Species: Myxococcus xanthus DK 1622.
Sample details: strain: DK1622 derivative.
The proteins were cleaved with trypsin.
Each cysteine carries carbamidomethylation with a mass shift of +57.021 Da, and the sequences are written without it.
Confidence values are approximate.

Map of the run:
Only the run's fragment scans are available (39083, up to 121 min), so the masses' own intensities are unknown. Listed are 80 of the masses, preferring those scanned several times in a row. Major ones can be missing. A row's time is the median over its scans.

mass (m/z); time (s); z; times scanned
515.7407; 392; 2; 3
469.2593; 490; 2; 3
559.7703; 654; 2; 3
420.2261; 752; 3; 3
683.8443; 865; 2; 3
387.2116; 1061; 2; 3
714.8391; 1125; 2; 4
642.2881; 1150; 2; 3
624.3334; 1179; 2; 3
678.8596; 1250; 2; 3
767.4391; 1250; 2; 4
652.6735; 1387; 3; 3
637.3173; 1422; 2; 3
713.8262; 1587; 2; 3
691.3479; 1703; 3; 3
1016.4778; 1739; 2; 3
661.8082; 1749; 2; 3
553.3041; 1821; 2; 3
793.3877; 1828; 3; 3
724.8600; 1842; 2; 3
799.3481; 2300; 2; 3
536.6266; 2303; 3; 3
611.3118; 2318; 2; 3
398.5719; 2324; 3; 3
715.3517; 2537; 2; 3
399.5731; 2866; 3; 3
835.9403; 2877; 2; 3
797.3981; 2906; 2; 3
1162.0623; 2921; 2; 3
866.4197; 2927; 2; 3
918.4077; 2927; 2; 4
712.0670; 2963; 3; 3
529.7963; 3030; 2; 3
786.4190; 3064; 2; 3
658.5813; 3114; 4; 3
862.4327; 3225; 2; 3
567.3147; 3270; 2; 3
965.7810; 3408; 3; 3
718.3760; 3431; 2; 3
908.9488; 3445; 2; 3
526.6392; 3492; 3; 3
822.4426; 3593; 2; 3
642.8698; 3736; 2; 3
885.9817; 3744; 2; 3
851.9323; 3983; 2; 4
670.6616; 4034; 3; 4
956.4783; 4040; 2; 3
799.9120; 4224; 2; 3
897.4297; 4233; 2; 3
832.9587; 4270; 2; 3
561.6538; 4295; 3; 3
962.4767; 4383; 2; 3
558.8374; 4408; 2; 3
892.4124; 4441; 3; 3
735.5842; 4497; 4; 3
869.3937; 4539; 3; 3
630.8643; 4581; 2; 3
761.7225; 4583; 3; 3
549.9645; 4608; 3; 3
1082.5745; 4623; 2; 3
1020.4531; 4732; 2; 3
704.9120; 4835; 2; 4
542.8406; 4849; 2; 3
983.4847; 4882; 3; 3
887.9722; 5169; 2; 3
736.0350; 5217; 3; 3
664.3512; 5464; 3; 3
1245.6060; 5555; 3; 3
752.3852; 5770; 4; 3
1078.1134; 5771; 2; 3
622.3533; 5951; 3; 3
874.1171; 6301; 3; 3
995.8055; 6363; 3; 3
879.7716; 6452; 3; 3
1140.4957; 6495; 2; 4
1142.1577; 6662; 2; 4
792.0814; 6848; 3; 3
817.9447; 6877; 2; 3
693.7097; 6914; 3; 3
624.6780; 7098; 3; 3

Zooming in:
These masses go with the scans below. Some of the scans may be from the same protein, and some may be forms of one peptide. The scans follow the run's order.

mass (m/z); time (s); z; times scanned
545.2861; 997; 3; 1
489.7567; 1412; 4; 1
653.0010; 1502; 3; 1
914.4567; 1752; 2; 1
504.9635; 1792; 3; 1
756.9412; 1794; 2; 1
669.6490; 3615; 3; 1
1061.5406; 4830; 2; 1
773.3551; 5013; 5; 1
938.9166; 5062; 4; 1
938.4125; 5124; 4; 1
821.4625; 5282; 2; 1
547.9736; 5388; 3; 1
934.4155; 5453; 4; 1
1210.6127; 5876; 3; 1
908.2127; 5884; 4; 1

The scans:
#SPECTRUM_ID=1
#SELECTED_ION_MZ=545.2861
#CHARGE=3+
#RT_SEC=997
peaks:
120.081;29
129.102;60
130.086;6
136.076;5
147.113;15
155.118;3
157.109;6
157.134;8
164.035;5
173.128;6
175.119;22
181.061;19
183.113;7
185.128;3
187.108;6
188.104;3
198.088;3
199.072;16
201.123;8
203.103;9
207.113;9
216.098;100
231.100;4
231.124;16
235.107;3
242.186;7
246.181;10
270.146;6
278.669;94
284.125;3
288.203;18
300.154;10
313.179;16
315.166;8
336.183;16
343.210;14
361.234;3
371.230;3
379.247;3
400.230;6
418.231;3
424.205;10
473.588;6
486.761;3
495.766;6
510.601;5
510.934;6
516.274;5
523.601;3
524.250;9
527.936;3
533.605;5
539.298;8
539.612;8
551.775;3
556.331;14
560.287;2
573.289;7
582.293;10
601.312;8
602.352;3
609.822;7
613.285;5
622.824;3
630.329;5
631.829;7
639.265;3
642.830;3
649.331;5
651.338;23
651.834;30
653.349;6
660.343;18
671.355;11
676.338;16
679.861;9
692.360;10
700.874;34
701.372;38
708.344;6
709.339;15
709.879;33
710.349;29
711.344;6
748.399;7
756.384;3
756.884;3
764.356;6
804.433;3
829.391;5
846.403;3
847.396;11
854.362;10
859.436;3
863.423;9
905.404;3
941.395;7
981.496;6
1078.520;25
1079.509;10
Fragment matches: 175.119 y1, 343.210 y3, 556.331 y5, 278.669 y5^2+, 671.355 y6, 336.183 y6^2+, 495.766 y8^2+, 560.287 y9^2+, 609.822 y10^2+, 660.343 y11^2+, 709.879 y12^2+, 473.588 y12^3+, 516.274 y13^3+, 216.098 b2, 315.166 b3, 1078.520 b9, 157.109 y1-18, 653.349 y6-18, 486.761 y8-18^2+, 551.775 y9-17^2+, 601.312 y10-17^2+, 651.338 y11-18^2+, 651.834 y11-17^2+, 700.874 y12-18^2+, 701.372 y12-17^2+, 198.088 b2-18, 199.072 b2-17, 188.104 a2, 539.612 prec-17^3+, 173.128 VT-28 internal, 183.113 VT-18 internal, 201.123 VT internal, 136.076 Imm-Y
Sequences that fit:
1. SQVTVEYRDGRPAR (0.99)

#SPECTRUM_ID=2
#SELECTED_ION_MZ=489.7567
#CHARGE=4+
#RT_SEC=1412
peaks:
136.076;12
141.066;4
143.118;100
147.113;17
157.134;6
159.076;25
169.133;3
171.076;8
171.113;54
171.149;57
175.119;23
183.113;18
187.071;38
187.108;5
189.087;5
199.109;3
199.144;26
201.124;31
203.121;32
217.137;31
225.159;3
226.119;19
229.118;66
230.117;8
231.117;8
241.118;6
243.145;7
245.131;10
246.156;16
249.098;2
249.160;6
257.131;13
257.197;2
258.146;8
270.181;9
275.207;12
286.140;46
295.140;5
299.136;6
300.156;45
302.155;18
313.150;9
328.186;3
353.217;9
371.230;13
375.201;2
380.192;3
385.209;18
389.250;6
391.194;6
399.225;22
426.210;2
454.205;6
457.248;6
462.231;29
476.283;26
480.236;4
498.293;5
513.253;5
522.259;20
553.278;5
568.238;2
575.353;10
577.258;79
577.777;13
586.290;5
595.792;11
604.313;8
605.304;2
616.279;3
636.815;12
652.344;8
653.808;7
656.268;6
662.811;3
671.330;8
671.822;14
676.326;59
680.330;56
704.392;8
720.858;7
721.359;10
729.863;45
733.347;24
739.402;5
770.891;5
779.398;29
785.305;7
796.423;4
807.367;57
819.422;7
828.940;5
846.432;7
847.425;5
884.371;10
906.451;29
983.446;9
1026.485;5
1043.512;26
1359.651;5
Fragment matches: 147.113 y1, 275.207 y2, 389.250 y3, 476.283 y4, 575.353 y5, 704.392 y6, 819.422 y7, 906.451 y8, 1043.512 y9, 522.259 y9^2+, 586.290 y10^2+, 391.194 y10^3+, 636.815 y11^2+, 1359.651 y12, 680.330 y12^2+, 729.863 y13^2+, 779.398 y14^2+, 828.940 y15^2+, 229.118 b2, 300.156 b3, 399.225 b4, 498.293 b5, 257.197 y2-18, 1026.485 y9-17, 513.253 y9-18^2+, 577.777 y10-17^2+, 671.330 y12-18^2+, 671.822 y12-17^2+, 720.858 y13-18^2+, 770.891 y14-17^2+, 201.124 a2, 371.230 a4, 270.181 AVV internal, 286.140 DAV internal, 385.209 DAVV internal, 454.205 STQH internal, 721.359 y13-18^2+ 13C
Sequences that fit:
1. IDAVVVSTQHSDEVSNKK (0.99)
Probably co-isolated: GIMVDSEAR [z=2] - 171.113 b2, 175.119 y1, 246.156 y2, 302.155 b3, 375.201 y3, 462.231 y4, 577.258 y5, 676.326 y6, 807.367 y7

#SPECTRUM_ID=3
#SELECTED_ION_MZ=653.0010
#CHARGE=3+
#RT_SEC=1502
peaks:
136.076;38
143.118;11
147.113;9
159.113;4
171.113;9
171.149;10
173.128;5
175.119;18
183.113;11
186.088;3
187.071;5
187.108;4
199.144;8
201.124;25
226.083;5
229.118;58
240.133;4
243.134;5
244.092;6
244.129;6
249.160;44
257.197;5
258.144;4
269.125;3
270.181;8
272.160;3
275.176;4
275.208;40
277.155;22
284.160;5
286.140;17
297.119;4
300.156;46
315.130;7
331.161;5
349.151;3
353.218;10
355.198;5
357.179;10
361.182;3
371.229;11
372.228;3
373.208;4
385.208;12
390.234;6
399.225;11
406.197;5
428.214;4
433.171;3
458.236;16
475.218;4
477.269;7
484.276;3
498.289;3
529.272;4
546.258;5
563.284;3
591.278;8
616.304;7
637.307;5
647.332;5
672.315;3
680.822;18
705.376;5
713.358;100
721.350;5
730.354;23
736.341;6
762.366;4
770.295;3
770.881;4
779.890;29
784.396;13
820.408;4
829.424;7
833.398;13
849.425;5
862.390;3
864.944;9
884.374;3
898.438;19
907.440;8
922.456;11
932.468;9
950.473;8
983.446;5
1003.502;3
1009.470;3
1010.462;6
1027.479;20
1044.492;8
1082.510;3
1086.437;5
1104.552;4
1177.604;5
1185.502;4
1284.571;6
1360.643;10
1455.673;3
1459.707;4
Against scan 2, the neutral mass is about 0.98 Da heavier. Recurring here: scan 2's b2, b3, b4, b5, y1 and y2. Shifted by that mass: scan 2's y3 to 390.234, y4 to 477.269, y6 to 705.376, y7 to 820.408, y8 to 907.440.
Fragment matches: 147.113 y1, 275.208 y2, 390.234 y3, 477.269 y4, 705.376 y6, 820.408 y7, 907.440 y8, 1044.492 y9, 637.307 y11^2+, 1360.643 y12, 680.822 y12^2+, 1459.707 y13, 730.354 y13^2+, 779.890 y14^2+, 829.424 y15^2+, 864.944 y16^2+, 922.456 y17^2+, 229.118 b2, 300.156 b3, 399.225 b4, 498.289 b5, 784.396 b15^2+, 257.197 y2-18, 372.228 y3-18, 373.208 y3-17, 187.108 y3-17^2+, 1027.479 y9-17, 672.315 y12-17^2+, 721.350 y13-18^2+, 770.881 y14-18^2+, 201.124 a2, 272.160 a3, 371.229 a4, 647.332 prec-17^3+, 143.118 AV-28 internal, 171.113 AV internal, 171.149 VV-28 internal, 187.071 DA internal, 199.144 VV internal, 244.129 N[+0.9840]K internal, 270.181 AVV internal, 286.140 DAV internal, 331.161 SN[+0.9840]K internal, 385.208 DAVV internal
Sequences that fit:
1. IDAVVVSTQHSDEVSN[+0.9840]KK (0.99)

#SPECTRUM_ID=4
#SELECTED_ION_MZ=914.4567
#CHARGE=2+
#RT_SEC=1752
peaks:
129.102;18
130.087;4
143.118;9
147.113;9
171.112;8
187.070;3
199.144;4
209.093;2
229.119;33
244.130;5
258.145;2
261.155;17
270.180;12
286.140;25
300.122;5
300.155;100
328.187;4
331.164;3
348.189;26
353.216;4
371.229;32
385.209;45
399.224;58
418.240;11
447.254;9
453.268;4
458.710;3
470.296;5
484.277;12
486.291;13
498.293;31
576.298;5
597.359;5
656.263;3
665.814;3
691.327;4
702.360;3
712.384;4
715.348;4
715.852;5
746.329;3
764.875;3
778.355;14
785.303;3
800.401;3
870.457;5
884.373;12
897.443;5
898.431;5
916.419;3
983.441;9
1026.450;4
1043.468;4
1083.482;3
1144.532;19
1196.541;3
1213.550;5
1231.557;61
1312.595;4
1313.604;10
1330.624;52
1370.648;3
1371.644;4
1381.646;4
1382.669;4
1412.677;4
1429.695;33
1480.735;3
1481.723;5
Relative to scan 2, the neutral mass is about 128.10 Da lighter. The peaks in common include that scan's b2, b3, b4, b5 and y1. Moved by the same mass: that scan's y3 to 261.155 (y2 here), y4 to 348.189 (y3 here), y5 to 447.254 (y4 here), y6 to 576.298 (y5 here), y7 to 691.327 (y6 here).
Fragment matches: 147.113 y1, 261.155 y2, 348.189 y3, 447.254 y4, 576.298 y5, 691.327 y6, 778.355 y7, 1043.468 y9, 1144.532 y10, 1231.557 y11, 1330.624 y12, 665.814 y12^2+, 1429.695 y13, 715.348 y13^2+, 764.875 y14^2+, 800.401 y15^2+, 229.119 b2, 300.155 b3, 399.224 b4, 498.293 b5, 597.359 b6, 1381.646 b13, 1480.735 b14, 129.102 y1-18, 130.087 y1-17, 244.130 y2-17, 331.164 y3-17, 1026.450 y9-17, 1213.550 y11-18, 1312.595 y12-18, 1313.604 y12-17, 1412.677 y13-17, 371.229 a4, 470.296 a5, 143.118 AV-28 internal, 171.112 AV internal, 187.070 DA internal, 199.144 VV internal, 270.180 AVV internal, 286.140 DAV internal, 385.209 DAVV internal, 715.852 y13^2+ 13C
Sequences that fit:
1. IDAVVVSTQHSDEVSNK (0.99)

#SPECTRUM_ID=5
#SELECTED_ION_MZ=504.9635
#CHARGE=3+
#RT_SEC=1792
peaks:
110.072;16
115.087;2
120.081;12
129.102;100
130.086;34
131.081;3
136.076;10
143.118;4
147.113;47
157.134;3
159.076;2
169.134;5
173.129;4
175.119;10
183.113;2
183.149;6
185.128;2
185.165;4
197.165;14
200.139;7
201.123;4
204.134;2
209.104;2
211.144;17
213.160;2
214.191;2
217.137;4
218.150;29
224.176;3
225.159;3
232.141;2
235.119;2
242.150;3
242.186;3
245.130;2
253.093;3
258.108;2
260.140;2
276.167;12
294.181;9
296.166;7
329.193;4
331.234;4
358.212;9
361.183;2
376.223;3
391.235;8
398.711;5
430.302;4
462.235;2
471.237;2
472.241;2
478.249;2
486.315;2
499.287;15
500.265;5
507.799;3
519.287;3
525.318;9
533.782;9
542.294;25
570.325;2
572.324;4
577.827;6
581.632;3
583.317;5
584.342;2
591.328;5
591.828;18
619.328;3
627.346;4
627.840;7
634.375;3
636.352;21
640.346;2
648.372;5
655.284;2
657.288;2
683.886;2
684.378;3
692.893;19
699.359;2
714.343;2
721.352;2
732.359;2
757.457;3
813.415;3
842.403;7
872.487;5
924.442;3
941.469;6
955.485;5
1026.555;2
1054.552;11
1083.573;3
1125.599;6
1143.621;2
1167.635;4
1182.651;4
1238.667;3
Fragment matches: 147.113 y1, 218.150 y2, 331.234 y3, 430.302 y4, 507.799 y9^2+, 572.324 y10^2+, 636.352 y11^2+, 692.893 y12^2+, 242.186 b2, 499.287 b4, 570.325 b5, 1083.573 b9, 542.294 b9^2+, 1182.651 b10, 591.828 b10^2+, 648.372 b11^2+, 683.886 b12^2+, 129.102 y1-18, 130.086 y1-17, 200.139 y2-18, 201.123 y2-17, 627.346 y11-18^2+, 627.840 y11-17^2+, 684.378 y12-17^2+, 224.176 b2-18, 225.159 b2-17, 533.782 b9-17^2+, 583.317 b10-17^2+, 214.191 a2, 157.134 AI-28 internal, 185.128 AI internal, 185.165 VI-28 internal, 213.160 VI internal, 242.150 IQ internal, 258.108 QE internal
Sequences that fit:
1. KIQEAIREDVIAK (0.99)

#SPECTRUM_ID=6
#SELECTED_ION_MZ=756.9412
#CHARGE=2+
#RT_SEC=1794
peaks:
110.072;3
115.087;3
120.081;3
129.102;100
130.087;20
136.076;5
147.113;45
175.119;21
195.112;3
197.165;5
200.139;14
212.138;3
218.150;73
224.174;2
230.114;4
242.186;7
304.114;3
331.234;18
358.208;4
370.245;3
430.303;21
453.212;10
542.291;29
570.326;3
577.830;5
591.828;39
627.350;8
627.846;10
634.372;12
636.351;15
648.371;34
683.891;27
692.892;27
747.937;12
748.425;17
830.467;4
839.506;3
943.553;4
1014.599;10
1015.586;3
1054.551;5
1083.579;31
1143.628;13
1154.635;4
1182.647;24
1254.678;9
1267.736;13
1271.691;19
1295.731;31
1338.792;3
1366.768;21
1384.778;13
Same neutral mass as scan 5, at another charge and at about the same time. The peaks in common include that scan's b11^2+, b12^2+, y1, y2, y3, y4, y11^2+ and y12^2+.
Fragment matches: 147.113 y1, 218.150 y2, 331.234 y3, 430.303 y4, 830.467 y7, 943.553 y8, 1014.599 y9, 1143.628 y10, 1271.691 y11, 636.351 y11^2+, 1384.778 y12, 692.892 y12^2+, 242.186 b2, 370.245 b3, 570.326 b5, 839.506 b7, 1083.579 b9, 542.291 b9^2+, 1182.647 b10, 591.828 b10^2+, 1295.731 b11, 648.371 b11^2+, 1366.768 b12, 683.891 b12^2+, 129.102 y1-18, 130.087 y1-17, 200.139 y2-18, 1254.678 y11-17, 627.350 y11-18^2+, 224.174 b2-18, 1267.736 a11, 747.937 prec-18^2+, 748.425 prec-17^2+, 627.846 y11-18^2+ 13C
Sequences that fit:
1. KIQEAIREDVIAK (0.99)

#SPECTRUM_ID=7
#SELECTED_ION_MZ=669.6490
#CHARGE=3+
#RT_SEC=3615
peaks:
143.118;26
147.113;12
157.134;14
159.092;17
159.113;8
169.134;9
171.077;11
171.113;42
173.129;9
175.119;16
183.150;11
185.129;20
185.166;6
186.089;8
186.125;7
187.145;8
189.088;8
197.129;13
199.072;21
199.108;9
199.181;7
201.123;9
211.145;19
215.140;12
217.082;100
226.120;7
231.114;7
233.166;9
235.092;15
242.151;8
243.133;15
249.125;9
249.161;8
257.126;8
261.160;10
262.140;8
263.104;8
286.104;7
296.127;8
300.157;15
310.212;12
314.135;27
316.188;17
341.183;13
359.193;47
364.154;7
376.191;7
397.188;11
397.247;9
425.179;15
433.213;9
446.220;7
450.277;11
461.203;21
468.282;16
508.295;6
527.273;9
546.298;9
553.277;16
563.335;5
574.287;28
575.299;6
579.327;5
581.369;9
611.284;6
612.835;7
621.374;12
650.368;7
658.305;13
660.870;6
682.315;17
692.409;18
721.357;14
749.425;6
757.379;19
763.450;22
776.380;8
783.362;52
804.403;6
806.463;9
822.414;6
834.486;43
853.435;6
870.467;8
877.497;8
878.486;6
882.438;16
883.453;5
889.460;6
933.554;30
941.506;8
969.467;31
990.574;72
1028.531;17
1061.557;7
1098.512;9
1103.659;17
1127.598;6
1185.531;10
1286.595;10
Fragment matches: 147.113 y1, 262.140 y2, 359.193 y3, 553.277 y5, 682.315 y6, 783.362 y7, 882.438 y8, 969.467 y9, 1098.512 y10, 1185.531 y11, 1286.595 y12, 199.108 b2, 314.135 b3, 461.203 b4, 574.287 b5, 721.357 b6, 822.414 b7, 341.183 y3-18, 433.213 y8-17^2+, 296.127 b3-18, 804.403 b7-18, 171.113 a2, 364.154 TDF internal, 425.179 TEGH internal
Sequences that fit:
1. PTDFLFTSESVTEGHPDK (0.99)

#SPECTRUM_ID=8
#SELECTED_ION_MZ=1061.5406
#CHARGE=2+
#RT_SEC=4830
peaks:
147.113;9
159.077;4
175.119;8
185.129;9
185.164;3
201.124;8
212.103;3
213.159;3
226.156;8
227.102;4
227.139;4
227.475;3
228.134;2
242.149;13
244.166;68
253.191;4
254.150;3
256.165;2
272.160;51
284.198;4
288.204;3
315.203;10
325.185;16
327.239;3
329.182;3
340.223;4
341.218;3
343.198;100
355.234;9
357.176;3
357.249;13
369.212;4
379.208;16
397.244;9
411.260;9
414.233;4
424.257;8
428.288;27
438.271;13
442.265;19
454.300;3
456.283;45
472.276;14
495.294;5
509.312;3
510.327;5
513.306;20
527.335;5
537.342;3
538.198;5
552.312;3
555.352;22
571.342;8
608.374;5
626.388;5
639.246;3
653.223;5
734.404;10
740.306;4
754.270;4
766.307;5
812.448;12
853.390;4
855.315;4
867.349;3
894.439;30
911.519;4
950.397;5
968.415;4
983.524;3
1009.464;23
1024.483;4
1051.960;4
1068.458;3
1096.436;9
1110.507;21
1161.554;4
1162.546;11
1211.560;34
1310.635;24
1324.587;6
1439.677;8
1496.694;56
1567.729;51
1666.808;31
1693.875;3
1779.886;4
Fragment matches: 147.113 y1, 244.166 y2, 357.249 y3, 472.276 y4, 571.342 y5, 734.404 y6, 894.439 y7, 1009.464 y8, 1110.507 y9, 1211.560 y10, 1310.635 y11, 1439.677 y12, 1496.694 y13, 1567.729 y14, 1666.808 y15, 1779.886 y16, 159.077 b2, 272.160 b3, 343.198 b4, 456.283 b5, 555.352 b6, 626.388 b7, 812.448 b9, 911.519 b10, 226.156 y2-18, 227.139 y2-17, 340.223 y3-17, 254.150 b3-18, 325.185 b4-18, 438.271 b5-18, 537.342 b6-18, 608.374 b7-18, 315.203 a4, 428.288 a5, 185.129 LA internal, 185.164 IV-28 internal, 201.124 VT internal, 213.159 IV internal, 228.134 VAG internal, 242.149 GLA internal, 284.198 AIV internal, 341.218 IVAG internal, 355.234 GLAI internal, 357.176 VAGE internal, 538.198 N[+0.9840]CYV internal
Sequences that fit:
1. TGLAIVAGEVTTN[+0.9840]CYVDIPK (0.99)

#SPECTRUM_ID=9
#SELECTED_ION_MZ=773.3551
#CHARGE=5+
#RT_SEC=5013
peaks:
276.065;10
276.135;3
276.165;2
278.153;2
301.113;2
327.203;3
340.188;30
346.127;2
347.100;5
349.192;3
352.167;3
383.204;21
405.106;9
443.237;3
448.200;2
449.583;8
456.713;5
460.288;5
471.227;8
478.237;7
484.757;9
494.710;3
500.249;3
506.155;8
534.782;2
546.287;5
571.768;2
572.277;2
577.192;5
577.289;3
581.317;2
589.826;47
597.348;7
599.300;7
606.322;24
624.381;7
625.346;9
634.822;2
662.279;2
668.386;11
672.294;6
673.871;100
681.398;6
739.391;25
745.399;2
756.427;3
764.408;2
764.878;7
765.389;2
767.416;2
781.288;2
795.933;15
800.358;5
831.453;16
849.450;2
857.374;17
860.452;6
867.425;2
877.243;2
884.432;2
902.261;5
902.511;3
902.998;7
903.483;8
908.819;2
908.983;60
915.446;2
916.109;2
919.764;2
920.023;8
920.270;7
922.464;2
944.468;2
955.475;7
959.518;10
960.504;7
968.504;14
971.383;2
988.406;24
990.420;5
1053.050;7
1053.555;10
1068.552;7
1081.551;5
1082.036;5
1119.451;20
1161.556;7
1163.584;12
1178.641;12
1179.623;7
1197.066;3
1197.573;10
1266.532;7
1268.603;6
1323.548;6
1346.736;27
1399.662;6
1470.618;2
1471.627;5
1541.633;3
Fragment matches: 276.165 y2, 460.288 y4, 597.348 y5, 668.386 y6, 831.453 y7, 968.504 y8, 484.757 y8^2+, 1178.641 y10, 589.826 y10^2+, 625.346 y11^2+, 1346.736 y12, 673.871 y12^2+, 449.583 y12^3+, 739.391 y13^2+, 795.933 y14^2+, 860.452 y15^2+, 908.983 y16^2+, 606.322 y16^3+, 959.518 y17^2+, 1081.551 y19^2+, 1161.556 y20^2+, 1197.066 y21^2+, 915.446 y24^3+, 500.249 b5, 672.294 b7, 800.358 b8, 857.374 b9, 988.406 b10, 494.710 b10^2+, 1119.451 b11, 1266.532 b12, 1323.548 b13, 662.279 b13^2+, 1470.618 b14, 1541.633 b15, 581.317 y10-17^2+, 971.383 b10-17, 276.065 CD internal, 276.135 GFA internal, 301.113 DQG internal, 340.188 PEL internal, 346.127 DET internal, 347.100 ACD internal, 352.167 FGF internal, 405.106 CDE internal, 471.227 PELM internal, 506.155 CDET internal
Sequences that fit:
1. KDQGAGDQGMMFGFACDETPELMPAPIHYAHAITR (0.99)

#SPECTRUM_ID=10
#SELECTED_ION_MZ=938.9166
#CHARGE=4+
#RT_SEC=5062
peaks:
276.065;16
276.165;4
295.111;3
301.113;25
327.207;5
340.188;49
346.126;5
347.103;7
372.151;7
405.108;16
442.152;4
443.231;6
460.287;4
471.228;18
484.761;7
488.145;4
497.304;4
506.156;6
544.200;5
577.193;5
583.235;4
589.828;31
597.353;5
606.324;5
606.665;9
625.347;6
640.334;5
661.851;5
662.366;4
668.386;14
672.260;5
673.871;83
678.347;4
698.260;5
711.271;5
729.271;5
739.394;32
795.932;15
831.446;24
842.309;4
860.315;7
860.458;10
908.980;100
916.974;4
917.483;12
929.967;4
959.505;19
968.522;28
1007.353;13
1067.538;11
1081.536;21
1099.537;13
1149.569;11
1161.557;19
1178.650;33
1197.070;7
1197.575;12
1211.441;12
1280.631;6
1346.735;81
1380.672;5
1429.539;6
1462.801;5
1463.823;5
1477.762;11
Fragment matches: 276.165 y2, 460.287 y4, 597.353 y5, 668.386 y6, 831.446 y7, 968.522 y8, 484.761 y8^2+, 1178.650 y10, 589.828 y10^2+, 625.347 y11^2+, 1346.735 y12, 673.871 y12^2+, 1477.762 y13, 739.394 y13^2+, 795.932 y14^2+, 860.458 y15^2+, 908.980 y16^2+, 606.324 y16^3+, 959.505 y17^2+, 1081.536 y19^2+, 1161.557 y20^2+, 1197.070 y21^2+, 301.113 b3, 372.151 b4, 544.200 b6, 672.260 b7, 729.271 b8, 860.315 b9, 1007.353 b10, 1211.441 b12, 1429.539 b14, 711.271 b8-18, 842.309 b9-18, 276.065 CD internal, 295.111 M[+15.9949]F internal, 340.188 PEL internal, 346.126 DET internal, 347.103 ACD internal, 405.108 CDE internal, 471.228 PELM internal, 506.156 CDET internal, 1197.575 y21^2+ 13C
Sequences that fit:
1. DQGAGDQGMM[+15.9949]FGFACDETPELMPAPIHYAHAITR as its M+2 isotope (0.95)

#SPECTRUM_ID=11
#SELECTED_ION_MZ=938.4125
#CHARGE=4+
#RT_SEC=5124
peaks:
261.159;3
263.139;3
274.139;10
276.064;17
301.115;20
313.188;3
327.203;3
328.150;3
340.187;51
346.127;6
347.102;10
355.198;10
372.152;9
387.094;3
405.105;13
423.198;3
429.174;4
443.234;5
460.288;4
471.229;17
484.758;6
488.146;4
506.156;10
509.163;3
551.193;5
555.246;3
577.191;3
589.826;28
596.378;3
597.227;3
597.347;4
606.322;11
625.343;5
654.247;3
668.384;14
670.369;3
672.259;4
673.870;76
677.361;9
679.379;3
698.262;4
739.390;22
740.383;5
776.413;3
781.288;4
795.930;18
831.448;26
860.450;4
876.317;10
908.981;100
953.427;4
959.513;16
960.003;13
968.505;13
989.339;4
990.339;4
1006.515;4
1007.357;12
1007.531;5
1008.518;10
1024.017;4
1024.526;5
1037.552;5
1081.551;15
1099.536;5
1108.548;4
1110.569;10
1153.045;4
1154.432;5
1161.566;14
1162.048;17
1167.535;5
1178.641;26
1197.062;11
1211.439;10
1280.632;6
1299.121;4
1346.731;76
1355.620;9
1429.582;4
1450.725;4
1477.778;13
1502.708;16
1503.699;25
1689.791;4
Against scan 9, the neutral mass is about 112.12 Da lighter. The peaks in common include scan 9's y14^2+, y15^2+, y16^2+, y16^3+, y17^2+, y19^2+, y20^2+ and y21^2+. Shifted by that mass: that scan's b12 to 1154.432 (b11 here), b13 to 1211.439 (b12 here).
Fragment matches: 460.288 y4, 597.347 y5, 668.384 y6, 831.448 y7, 968.505 y8, 484.758 y8^2+, 1178.641 y10, 589.826 y10^2+, 625.343 y11^2+, 1346.731 y12, 673.870 y12^2+, 1477.778 y13, 739.390 y13^2+, 795.930 y14^2+, 860.450 y15^2+, 908.981 y16^2+, 606.322 y16^3+, 959.513 y17^2+, 1024.017 y18^2+, 1081.551 y19^2+, 1161.566 y20^2+, 1197.062 y21^2+, 1299.121 y23^2+, 301.115 b3, 372.152 b4, 429.174 b5, 672.259 b7, 876.317 b9, 1007.357 b10, 1154.432 b11, 1211.439 b12, 1153.045 y20-17^2+, 654.247 b7-18, 989.339 b10-18, 990.339 b10-17, 276.064 CD internal, 328.150 ETP internal, 340.187 PEL internal, 346.127 DET internal, 347.102 ACD internal, 405.105 CDE internal, 471.229 PELM internal, 506.156 CDET internal, 1024.526 y18^2+ 13C
Sequences that fit:
1. DQGAGDQGM[+15.9949]MFGFACDETPELMPAPIHYAHAITR (0.80)
2. DQGAGDQGMM[+15.9949]FGFACDETPELMPAPIHYAHAITR (0.05)
The doubt is over which residue is modified.

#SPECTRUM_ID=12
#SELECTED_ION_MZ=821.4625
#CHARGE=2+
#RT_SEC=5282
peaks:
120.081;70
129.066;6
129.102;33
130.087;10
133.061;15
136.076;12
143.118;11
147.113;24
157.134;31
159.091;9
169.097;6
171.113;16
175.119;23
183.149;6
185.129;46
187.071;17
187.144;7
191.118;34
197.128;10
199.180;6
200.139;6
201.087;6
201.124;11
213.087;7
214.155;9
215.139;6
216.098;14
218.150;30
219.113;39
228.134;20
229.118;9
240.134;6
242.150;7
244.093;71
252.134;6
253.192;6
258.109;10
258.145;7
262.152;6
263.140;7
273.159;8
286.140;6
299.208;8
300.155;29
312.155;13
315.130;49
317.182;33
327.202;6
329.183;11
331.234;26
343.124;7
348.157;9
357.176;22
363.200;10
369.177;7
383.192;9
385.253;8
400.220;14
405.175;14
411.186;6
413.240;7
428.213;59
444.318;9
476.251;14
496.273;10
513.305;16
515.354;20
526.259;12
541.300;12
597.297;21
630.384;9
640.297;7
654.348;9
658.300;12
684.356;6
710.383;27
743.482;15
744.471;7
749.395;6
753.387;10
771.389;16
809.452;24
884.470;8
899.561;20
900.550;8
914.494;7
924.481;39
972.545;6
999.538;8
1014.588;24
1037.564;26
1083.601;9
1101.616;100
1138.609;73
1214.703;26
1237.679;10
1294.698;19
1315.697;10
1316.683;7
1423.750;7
Fragment matches: 147.113 y1, 218.150 y2, 331.234 y3, 444.318 y4, 515.354 y5, 630.384 y6, 899.561 y9, 1014.588 y10, 1101.616 y11, 1214.703 y12, 185.129 b2, 300.155 b3, 428.213 b4, 541.300 b5, 129.102 y1-18, 130.087 y1-17, 200.139 y2-18, 201.124 y2-17, 1083.601 y11-18, 411.186 b4-17, 157.134 a2, 400.220 a4, 513.305 a5, 315.130 ADQ internal, 329.183 QIS internal, 357.176 DQI internal, 413.240 LDAI internal
Sequences that fit:
1. IADQISDGVLDAIIAK (0.90)

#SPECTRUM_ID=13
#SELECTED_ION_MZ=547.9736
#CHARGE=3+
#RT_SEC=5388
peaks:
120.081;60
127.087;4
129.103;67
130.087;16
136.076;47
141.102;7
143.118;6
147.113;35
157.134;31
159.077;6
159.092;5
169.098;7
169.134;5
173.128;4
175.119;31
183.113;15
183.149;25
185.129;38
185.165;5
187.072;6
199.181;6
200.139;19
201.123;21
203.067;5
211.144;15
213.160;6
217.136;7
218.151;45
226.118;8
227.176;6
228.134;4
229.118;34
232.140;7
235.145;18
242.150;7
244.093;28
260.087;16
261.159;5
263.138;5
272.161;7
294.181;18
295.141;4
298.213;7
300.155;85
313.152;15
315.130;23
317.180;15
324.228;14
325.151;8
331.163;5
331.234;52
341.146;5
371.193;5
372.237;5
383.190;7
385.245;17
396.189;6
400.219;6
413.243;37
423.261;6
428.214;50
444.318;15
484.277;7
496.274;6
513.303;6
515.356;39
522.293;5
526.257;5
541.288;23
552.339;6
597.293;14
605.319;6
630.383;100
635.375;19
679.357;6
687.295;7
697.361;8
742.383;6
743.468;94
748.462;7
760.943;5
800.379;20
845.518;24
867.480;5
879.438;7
The same neutral mass as scan 12, in a different charge state, but 2 min later. The peaks in common include that scan's b3, b4, y1, y2, y3, y4, y5 and y6.
Fragment matches: 147.113 y1, 218.151 y2, 331.234 y3, 444.318 y4, 515.356 y5, 630.383 y6, 743.468 y7, 372.237 y7^2+, 185.129 b2, 300.155 b3, 428.214 b4, 800.379 b8, 129.103 y1-18, 130.087 y1-17, 200.139 y2-18, 201.123 y2-17, 157.134 a2, 272.161 a3, 400.219 a4, 159.077 AD-28 internal, 185.165 VL-28 internal, 187.072 AD internal, 199.181 II-28 internal, 203.067 SD internal, 213.160 VL internal, 227.176 II internal, 229.118 LD internal, 242.150 QI internal, 244.093 DQ internal, 260.087 SDG internal, 298.213 AII internal, 315.130 ADQ internal, 413.243 LDAI internal
Sequences that fit:
1. IADQISDGVLDAIIAK (0.99)

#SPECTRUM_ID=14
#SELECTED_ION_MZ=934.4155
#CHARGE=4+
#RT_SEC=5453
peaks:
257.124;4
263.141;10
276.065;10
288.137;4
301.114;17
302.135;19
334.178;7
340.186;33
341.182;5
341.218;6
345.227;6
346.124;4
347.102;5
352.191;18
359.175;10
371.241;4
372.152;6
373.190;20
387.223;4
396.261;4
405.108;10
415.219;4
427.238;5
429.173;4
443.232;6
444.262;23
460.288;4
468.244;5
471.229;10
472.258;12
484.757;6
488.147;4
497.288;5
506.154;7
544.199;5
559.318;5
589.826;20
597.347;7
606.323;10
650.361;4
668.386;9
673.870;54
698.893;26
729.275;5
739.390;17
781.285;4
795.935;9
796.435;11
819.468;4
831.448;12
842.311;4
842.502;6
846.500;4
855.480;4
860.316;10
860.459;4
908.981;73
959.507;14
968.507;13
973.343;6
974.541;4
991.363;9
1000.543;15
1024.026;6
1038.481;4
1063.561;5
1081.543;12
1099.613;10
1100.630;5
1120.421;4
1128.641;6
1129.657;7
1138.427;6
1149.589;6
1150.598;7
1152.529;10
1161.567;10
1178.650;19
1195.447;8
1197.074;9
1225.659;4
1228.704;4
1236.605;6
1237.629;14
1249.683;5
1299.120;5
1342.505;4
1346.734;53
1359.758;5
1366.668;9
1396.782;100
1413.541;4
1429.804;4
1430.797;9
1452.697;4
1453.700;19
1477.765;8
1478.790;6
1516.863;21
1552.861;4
Relative to scan 9, this peptide measures about 128.11 Da lighter. Shared peaks include that scan's y14^2+, y15^2+, y16^2+, y16^3+, y17^2+, y19^2+, y20^2+ and y21^2+. Moved by the same mass: scan 9's b5 to 372.152 (b4 here), b7 to 544.199 (b6 here), b9 to 729.275 (b8 here), b10 to 860.316 (b9 here), b11 to 991.363 (b10 here).
Fragment matches: 460.288 y4, 597.347 y5, 668.386 y6, 831.448 y7, 968.507 y8, 484.757 y8^2+, 1178.650 y10, 589.826 y10^2+, 1249.683 y11, 1346.734 y12, 673.870 y12^2+, 1477.765 y13, 739.390 y13^2+, 795.935 y14^2+, 860.459 y15^2+, 908.981 y16^2+, 606.323 y16^3+, 959.507 y17^2+, 1024.026 y18^2+, 1081.543 y19^2+, 1161.567 y20^2+, 1197.074 y21^2+, 1299.120 y23^2+, 301.114 b3, 372.152 b4, 429.173 b5, 544.199 b6, 729.275 b8, 860.316 b9, 991.363 b10, 1138.427 b11, 1195.447 b12, 371.241 y3-18, 842.311 b9-18, 973.343 b10-18, 1120.421 b11-18, 257.124 QGA internal, 276.065 CD internal, 340.186 PEL internal, 346.124 DET internal, 347.102 ACD internal, 405.108 CDE internal, 471.229 PELM internal, 506.154 CDET internal, 796.435 y14^2+ 13C
Sequences that fit:
1. DQGAGDQGMMFGFACDETPELMPAPIHYAHAITR (0.99)

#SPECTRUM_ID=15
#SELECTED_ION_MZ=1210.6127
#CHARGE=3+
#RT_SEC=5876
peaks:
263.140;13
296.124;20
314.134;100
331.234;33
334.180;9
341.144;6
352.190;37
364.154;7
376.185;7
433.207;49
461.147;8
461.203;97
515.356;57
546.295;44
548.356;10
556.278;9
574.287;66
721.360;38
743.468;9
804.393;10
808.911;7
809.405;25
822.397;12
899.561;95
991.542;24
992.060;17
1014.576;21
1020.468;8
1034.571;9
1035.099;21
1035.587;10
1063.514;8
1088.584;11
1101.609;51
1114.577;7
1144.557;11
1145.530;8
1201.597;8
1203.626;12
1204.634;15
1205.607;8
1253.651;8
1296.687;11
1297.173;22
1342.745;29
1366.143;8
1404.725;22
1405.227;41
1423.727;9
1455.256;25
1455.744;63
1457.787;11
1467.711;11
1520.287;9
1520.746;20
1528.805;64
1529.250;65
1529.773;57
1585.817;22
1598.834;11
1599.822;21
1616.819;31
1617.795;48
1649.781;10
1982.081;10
Relative to scan 7, the neutral mass is about 1622.89 Da heavier. Recurring here: that scan's b3, b4, b5, b6 and b7. Moved by the same mass: scan 7's y3 to 1982.081 (y19 here).
Fragment matches: 331.234 y3, 515.356 y5, 743.468 y7, 899.561 y9, 1014.576 y10, 1101.609 y11, 1342.745 y13, 1457.787 y14, 1528.805 y15, 1982.081 y19, 991.542 y19^2+, 1088.584 y21^2+, 1203.626 y23^2+, 1296.687 y25^2+, 1404.725 y27^2+, 1455.256 y28^2+, 314.134 b3, 461.203 b4, 574.287 b5, 721.360 b6, 822.397 b7, 1144.557 b21^2+, 1366.143 b25^2+, 1520.287 y29-17^2+, 296.124 b3-18, 556.278 b5-18, 804.393 b7-18, 1020.468 b9-18, 433.207 a4, 546.295 a5, 364.154 TDF internal, 376.185 DFL internal, 1405.227 y27^2+ 13C
Sequences that fit:
1. PTDFLFTSESVTEGHPDKIADQISDGVLDAIIAK (0.99)

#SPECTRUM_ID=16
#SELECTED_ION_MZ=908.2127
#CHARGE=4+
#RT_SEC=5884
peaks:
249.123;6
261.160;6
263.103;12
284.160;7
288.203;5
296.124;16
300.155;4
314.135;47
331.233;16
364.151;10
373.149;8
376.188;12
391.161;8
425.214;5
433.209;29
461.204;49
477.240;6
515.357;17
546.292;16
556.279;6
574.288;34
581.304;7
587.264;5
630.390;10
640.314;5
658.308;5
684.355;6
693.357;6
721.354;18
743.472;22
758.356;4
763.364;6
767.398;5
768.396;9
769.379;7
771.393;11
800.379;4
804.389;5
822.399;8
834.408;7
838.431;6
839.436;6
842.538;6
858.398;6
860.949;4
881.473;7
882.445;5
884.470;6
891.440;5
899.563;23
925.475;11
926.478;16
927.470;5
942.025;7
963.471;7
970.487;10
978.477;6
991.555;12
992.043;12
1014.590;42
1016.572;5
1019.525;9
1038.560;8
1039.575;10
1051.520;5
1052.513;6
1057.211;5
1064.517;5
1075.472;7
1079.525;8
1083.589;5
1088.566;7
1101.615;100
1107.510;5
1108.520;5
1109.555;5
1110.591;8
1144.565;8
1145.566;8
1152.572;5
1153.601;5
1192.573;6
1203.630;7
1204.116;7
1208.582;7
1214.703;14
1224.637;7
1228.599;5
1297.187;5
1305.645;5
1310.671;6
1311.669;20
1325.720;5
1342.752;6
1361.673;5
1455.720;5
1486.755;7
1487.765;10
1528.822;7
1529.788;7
The same neutral mass as scan 15, at another charge and at about the same time. Recurring here: that scan's y9, y10, y11, y13, y15, y19^2+, y21^2+ and y23^2+.
Fragment matches: 331.233 y3, 515.357 y5, 630.390 y6, 743.472 y7, 842.538 y8, 899.563 y9, 1014.590 y10, 1101.615 y11, 1214.703 y12, 1342.752 y13, 1528.822 y15, 991.555 y19^2+, 1088.566 y21^2+, 1203.630 y23^2+, 970.487 y28^3+, 1019.525 y29^3+, 1057.211 y30^3+, 1144.565 y32^3+, 314.135 b3, 461.204 b4, 574.288 b5, 721.354 b6, 822.399 b7, 1051.520 b19^2+, 763.364 b21^3+, 1208.582 b22^2+, 1083.589 y11-18, 1325.720 y13-17, 296.124 b3-18, 556.279 b5-18, 804.389 b7-18, 891.440 b8-18, 1107.510 b10-18, 433.209 a4, 546.292 a5, 693.357 a6, 249.123 FT internal, 261.160 FL internal, 263.103 DF internal, 300.155 IAD internal, 364.151 TDF internal, 376.188 DFL internal, 1108.520 b10-18 13C
Sequences that fit:
1. PTDFLFTSESVTEGHPDKIADQISDGVLDAIIAK (0.99)
Probably co-isolated: EFNISNALSASVGVSYR [z=2] - 391.161 b3, 425.214 y3, 581.304 y5, 925.475 y9, 1038.560 y10, 1310.671 y13

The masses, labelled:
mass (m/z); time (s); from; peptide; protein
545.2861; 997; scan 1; SQVTVEYRDGRPAR; metK
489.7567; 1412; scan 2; IDAVVVSTQHSDEVSNKK; metK
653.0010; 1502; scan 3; IDAVVVSTQHSDEVSN[+0.9840]KK; metK
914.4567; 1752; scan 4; IDAVVVSTQHSDEVSNK; metK
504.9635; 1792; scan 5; KIQEAIREDVIAK; metK
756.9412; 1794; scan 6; KIQEAIREDVIAK; metK
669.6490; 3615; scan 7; PTDFLFTSESVTEGHPDK; metK
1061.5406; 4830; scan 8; TGLAIVAGEVTTN[+0.9840]CYVDIPK; metK
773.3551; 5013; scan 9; KDQGAGDQGMMFGFACDETPELMPAPIHYAHAITR; metK
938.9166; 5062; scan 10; DQGAGDQGMM[+15.9949]FGFACDETPELMPAPIHYAHAITR as its M+2 isotope; metK
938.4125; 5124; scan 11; DQGAGDQGM[+15.9949]MFGFACDETPELMPAPIHYAHAITR (site uncertain); metK
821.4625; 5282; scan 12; IADQISDGVLDAIIAK; metK
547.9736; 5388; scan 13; IADQISDGVLDAIIAK; metK
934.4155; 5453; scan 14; DQGAGDQGMMFGFACDETPELMPAPIHYAHAITR; metK
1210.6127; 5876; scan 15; PTDFLFTSESVTEGHPDKIADQISDGVLDAIIAK; metK
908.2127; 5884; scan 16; PTDFLFTSESVTEGHPDKIADQISDGVLDAIIAK; metK

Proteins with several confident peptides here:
- Scans 1, 2, 3, 4, 5, 6, 7, 8, 9, 10, 11, 12, 13, 14, 15 and 16: 10 peptides of S-adenosylmethionine synthase (metK, Q1CY83). These scans cover residues 2-35, 49-68, 112-146 and 165-208 of its 396 residues.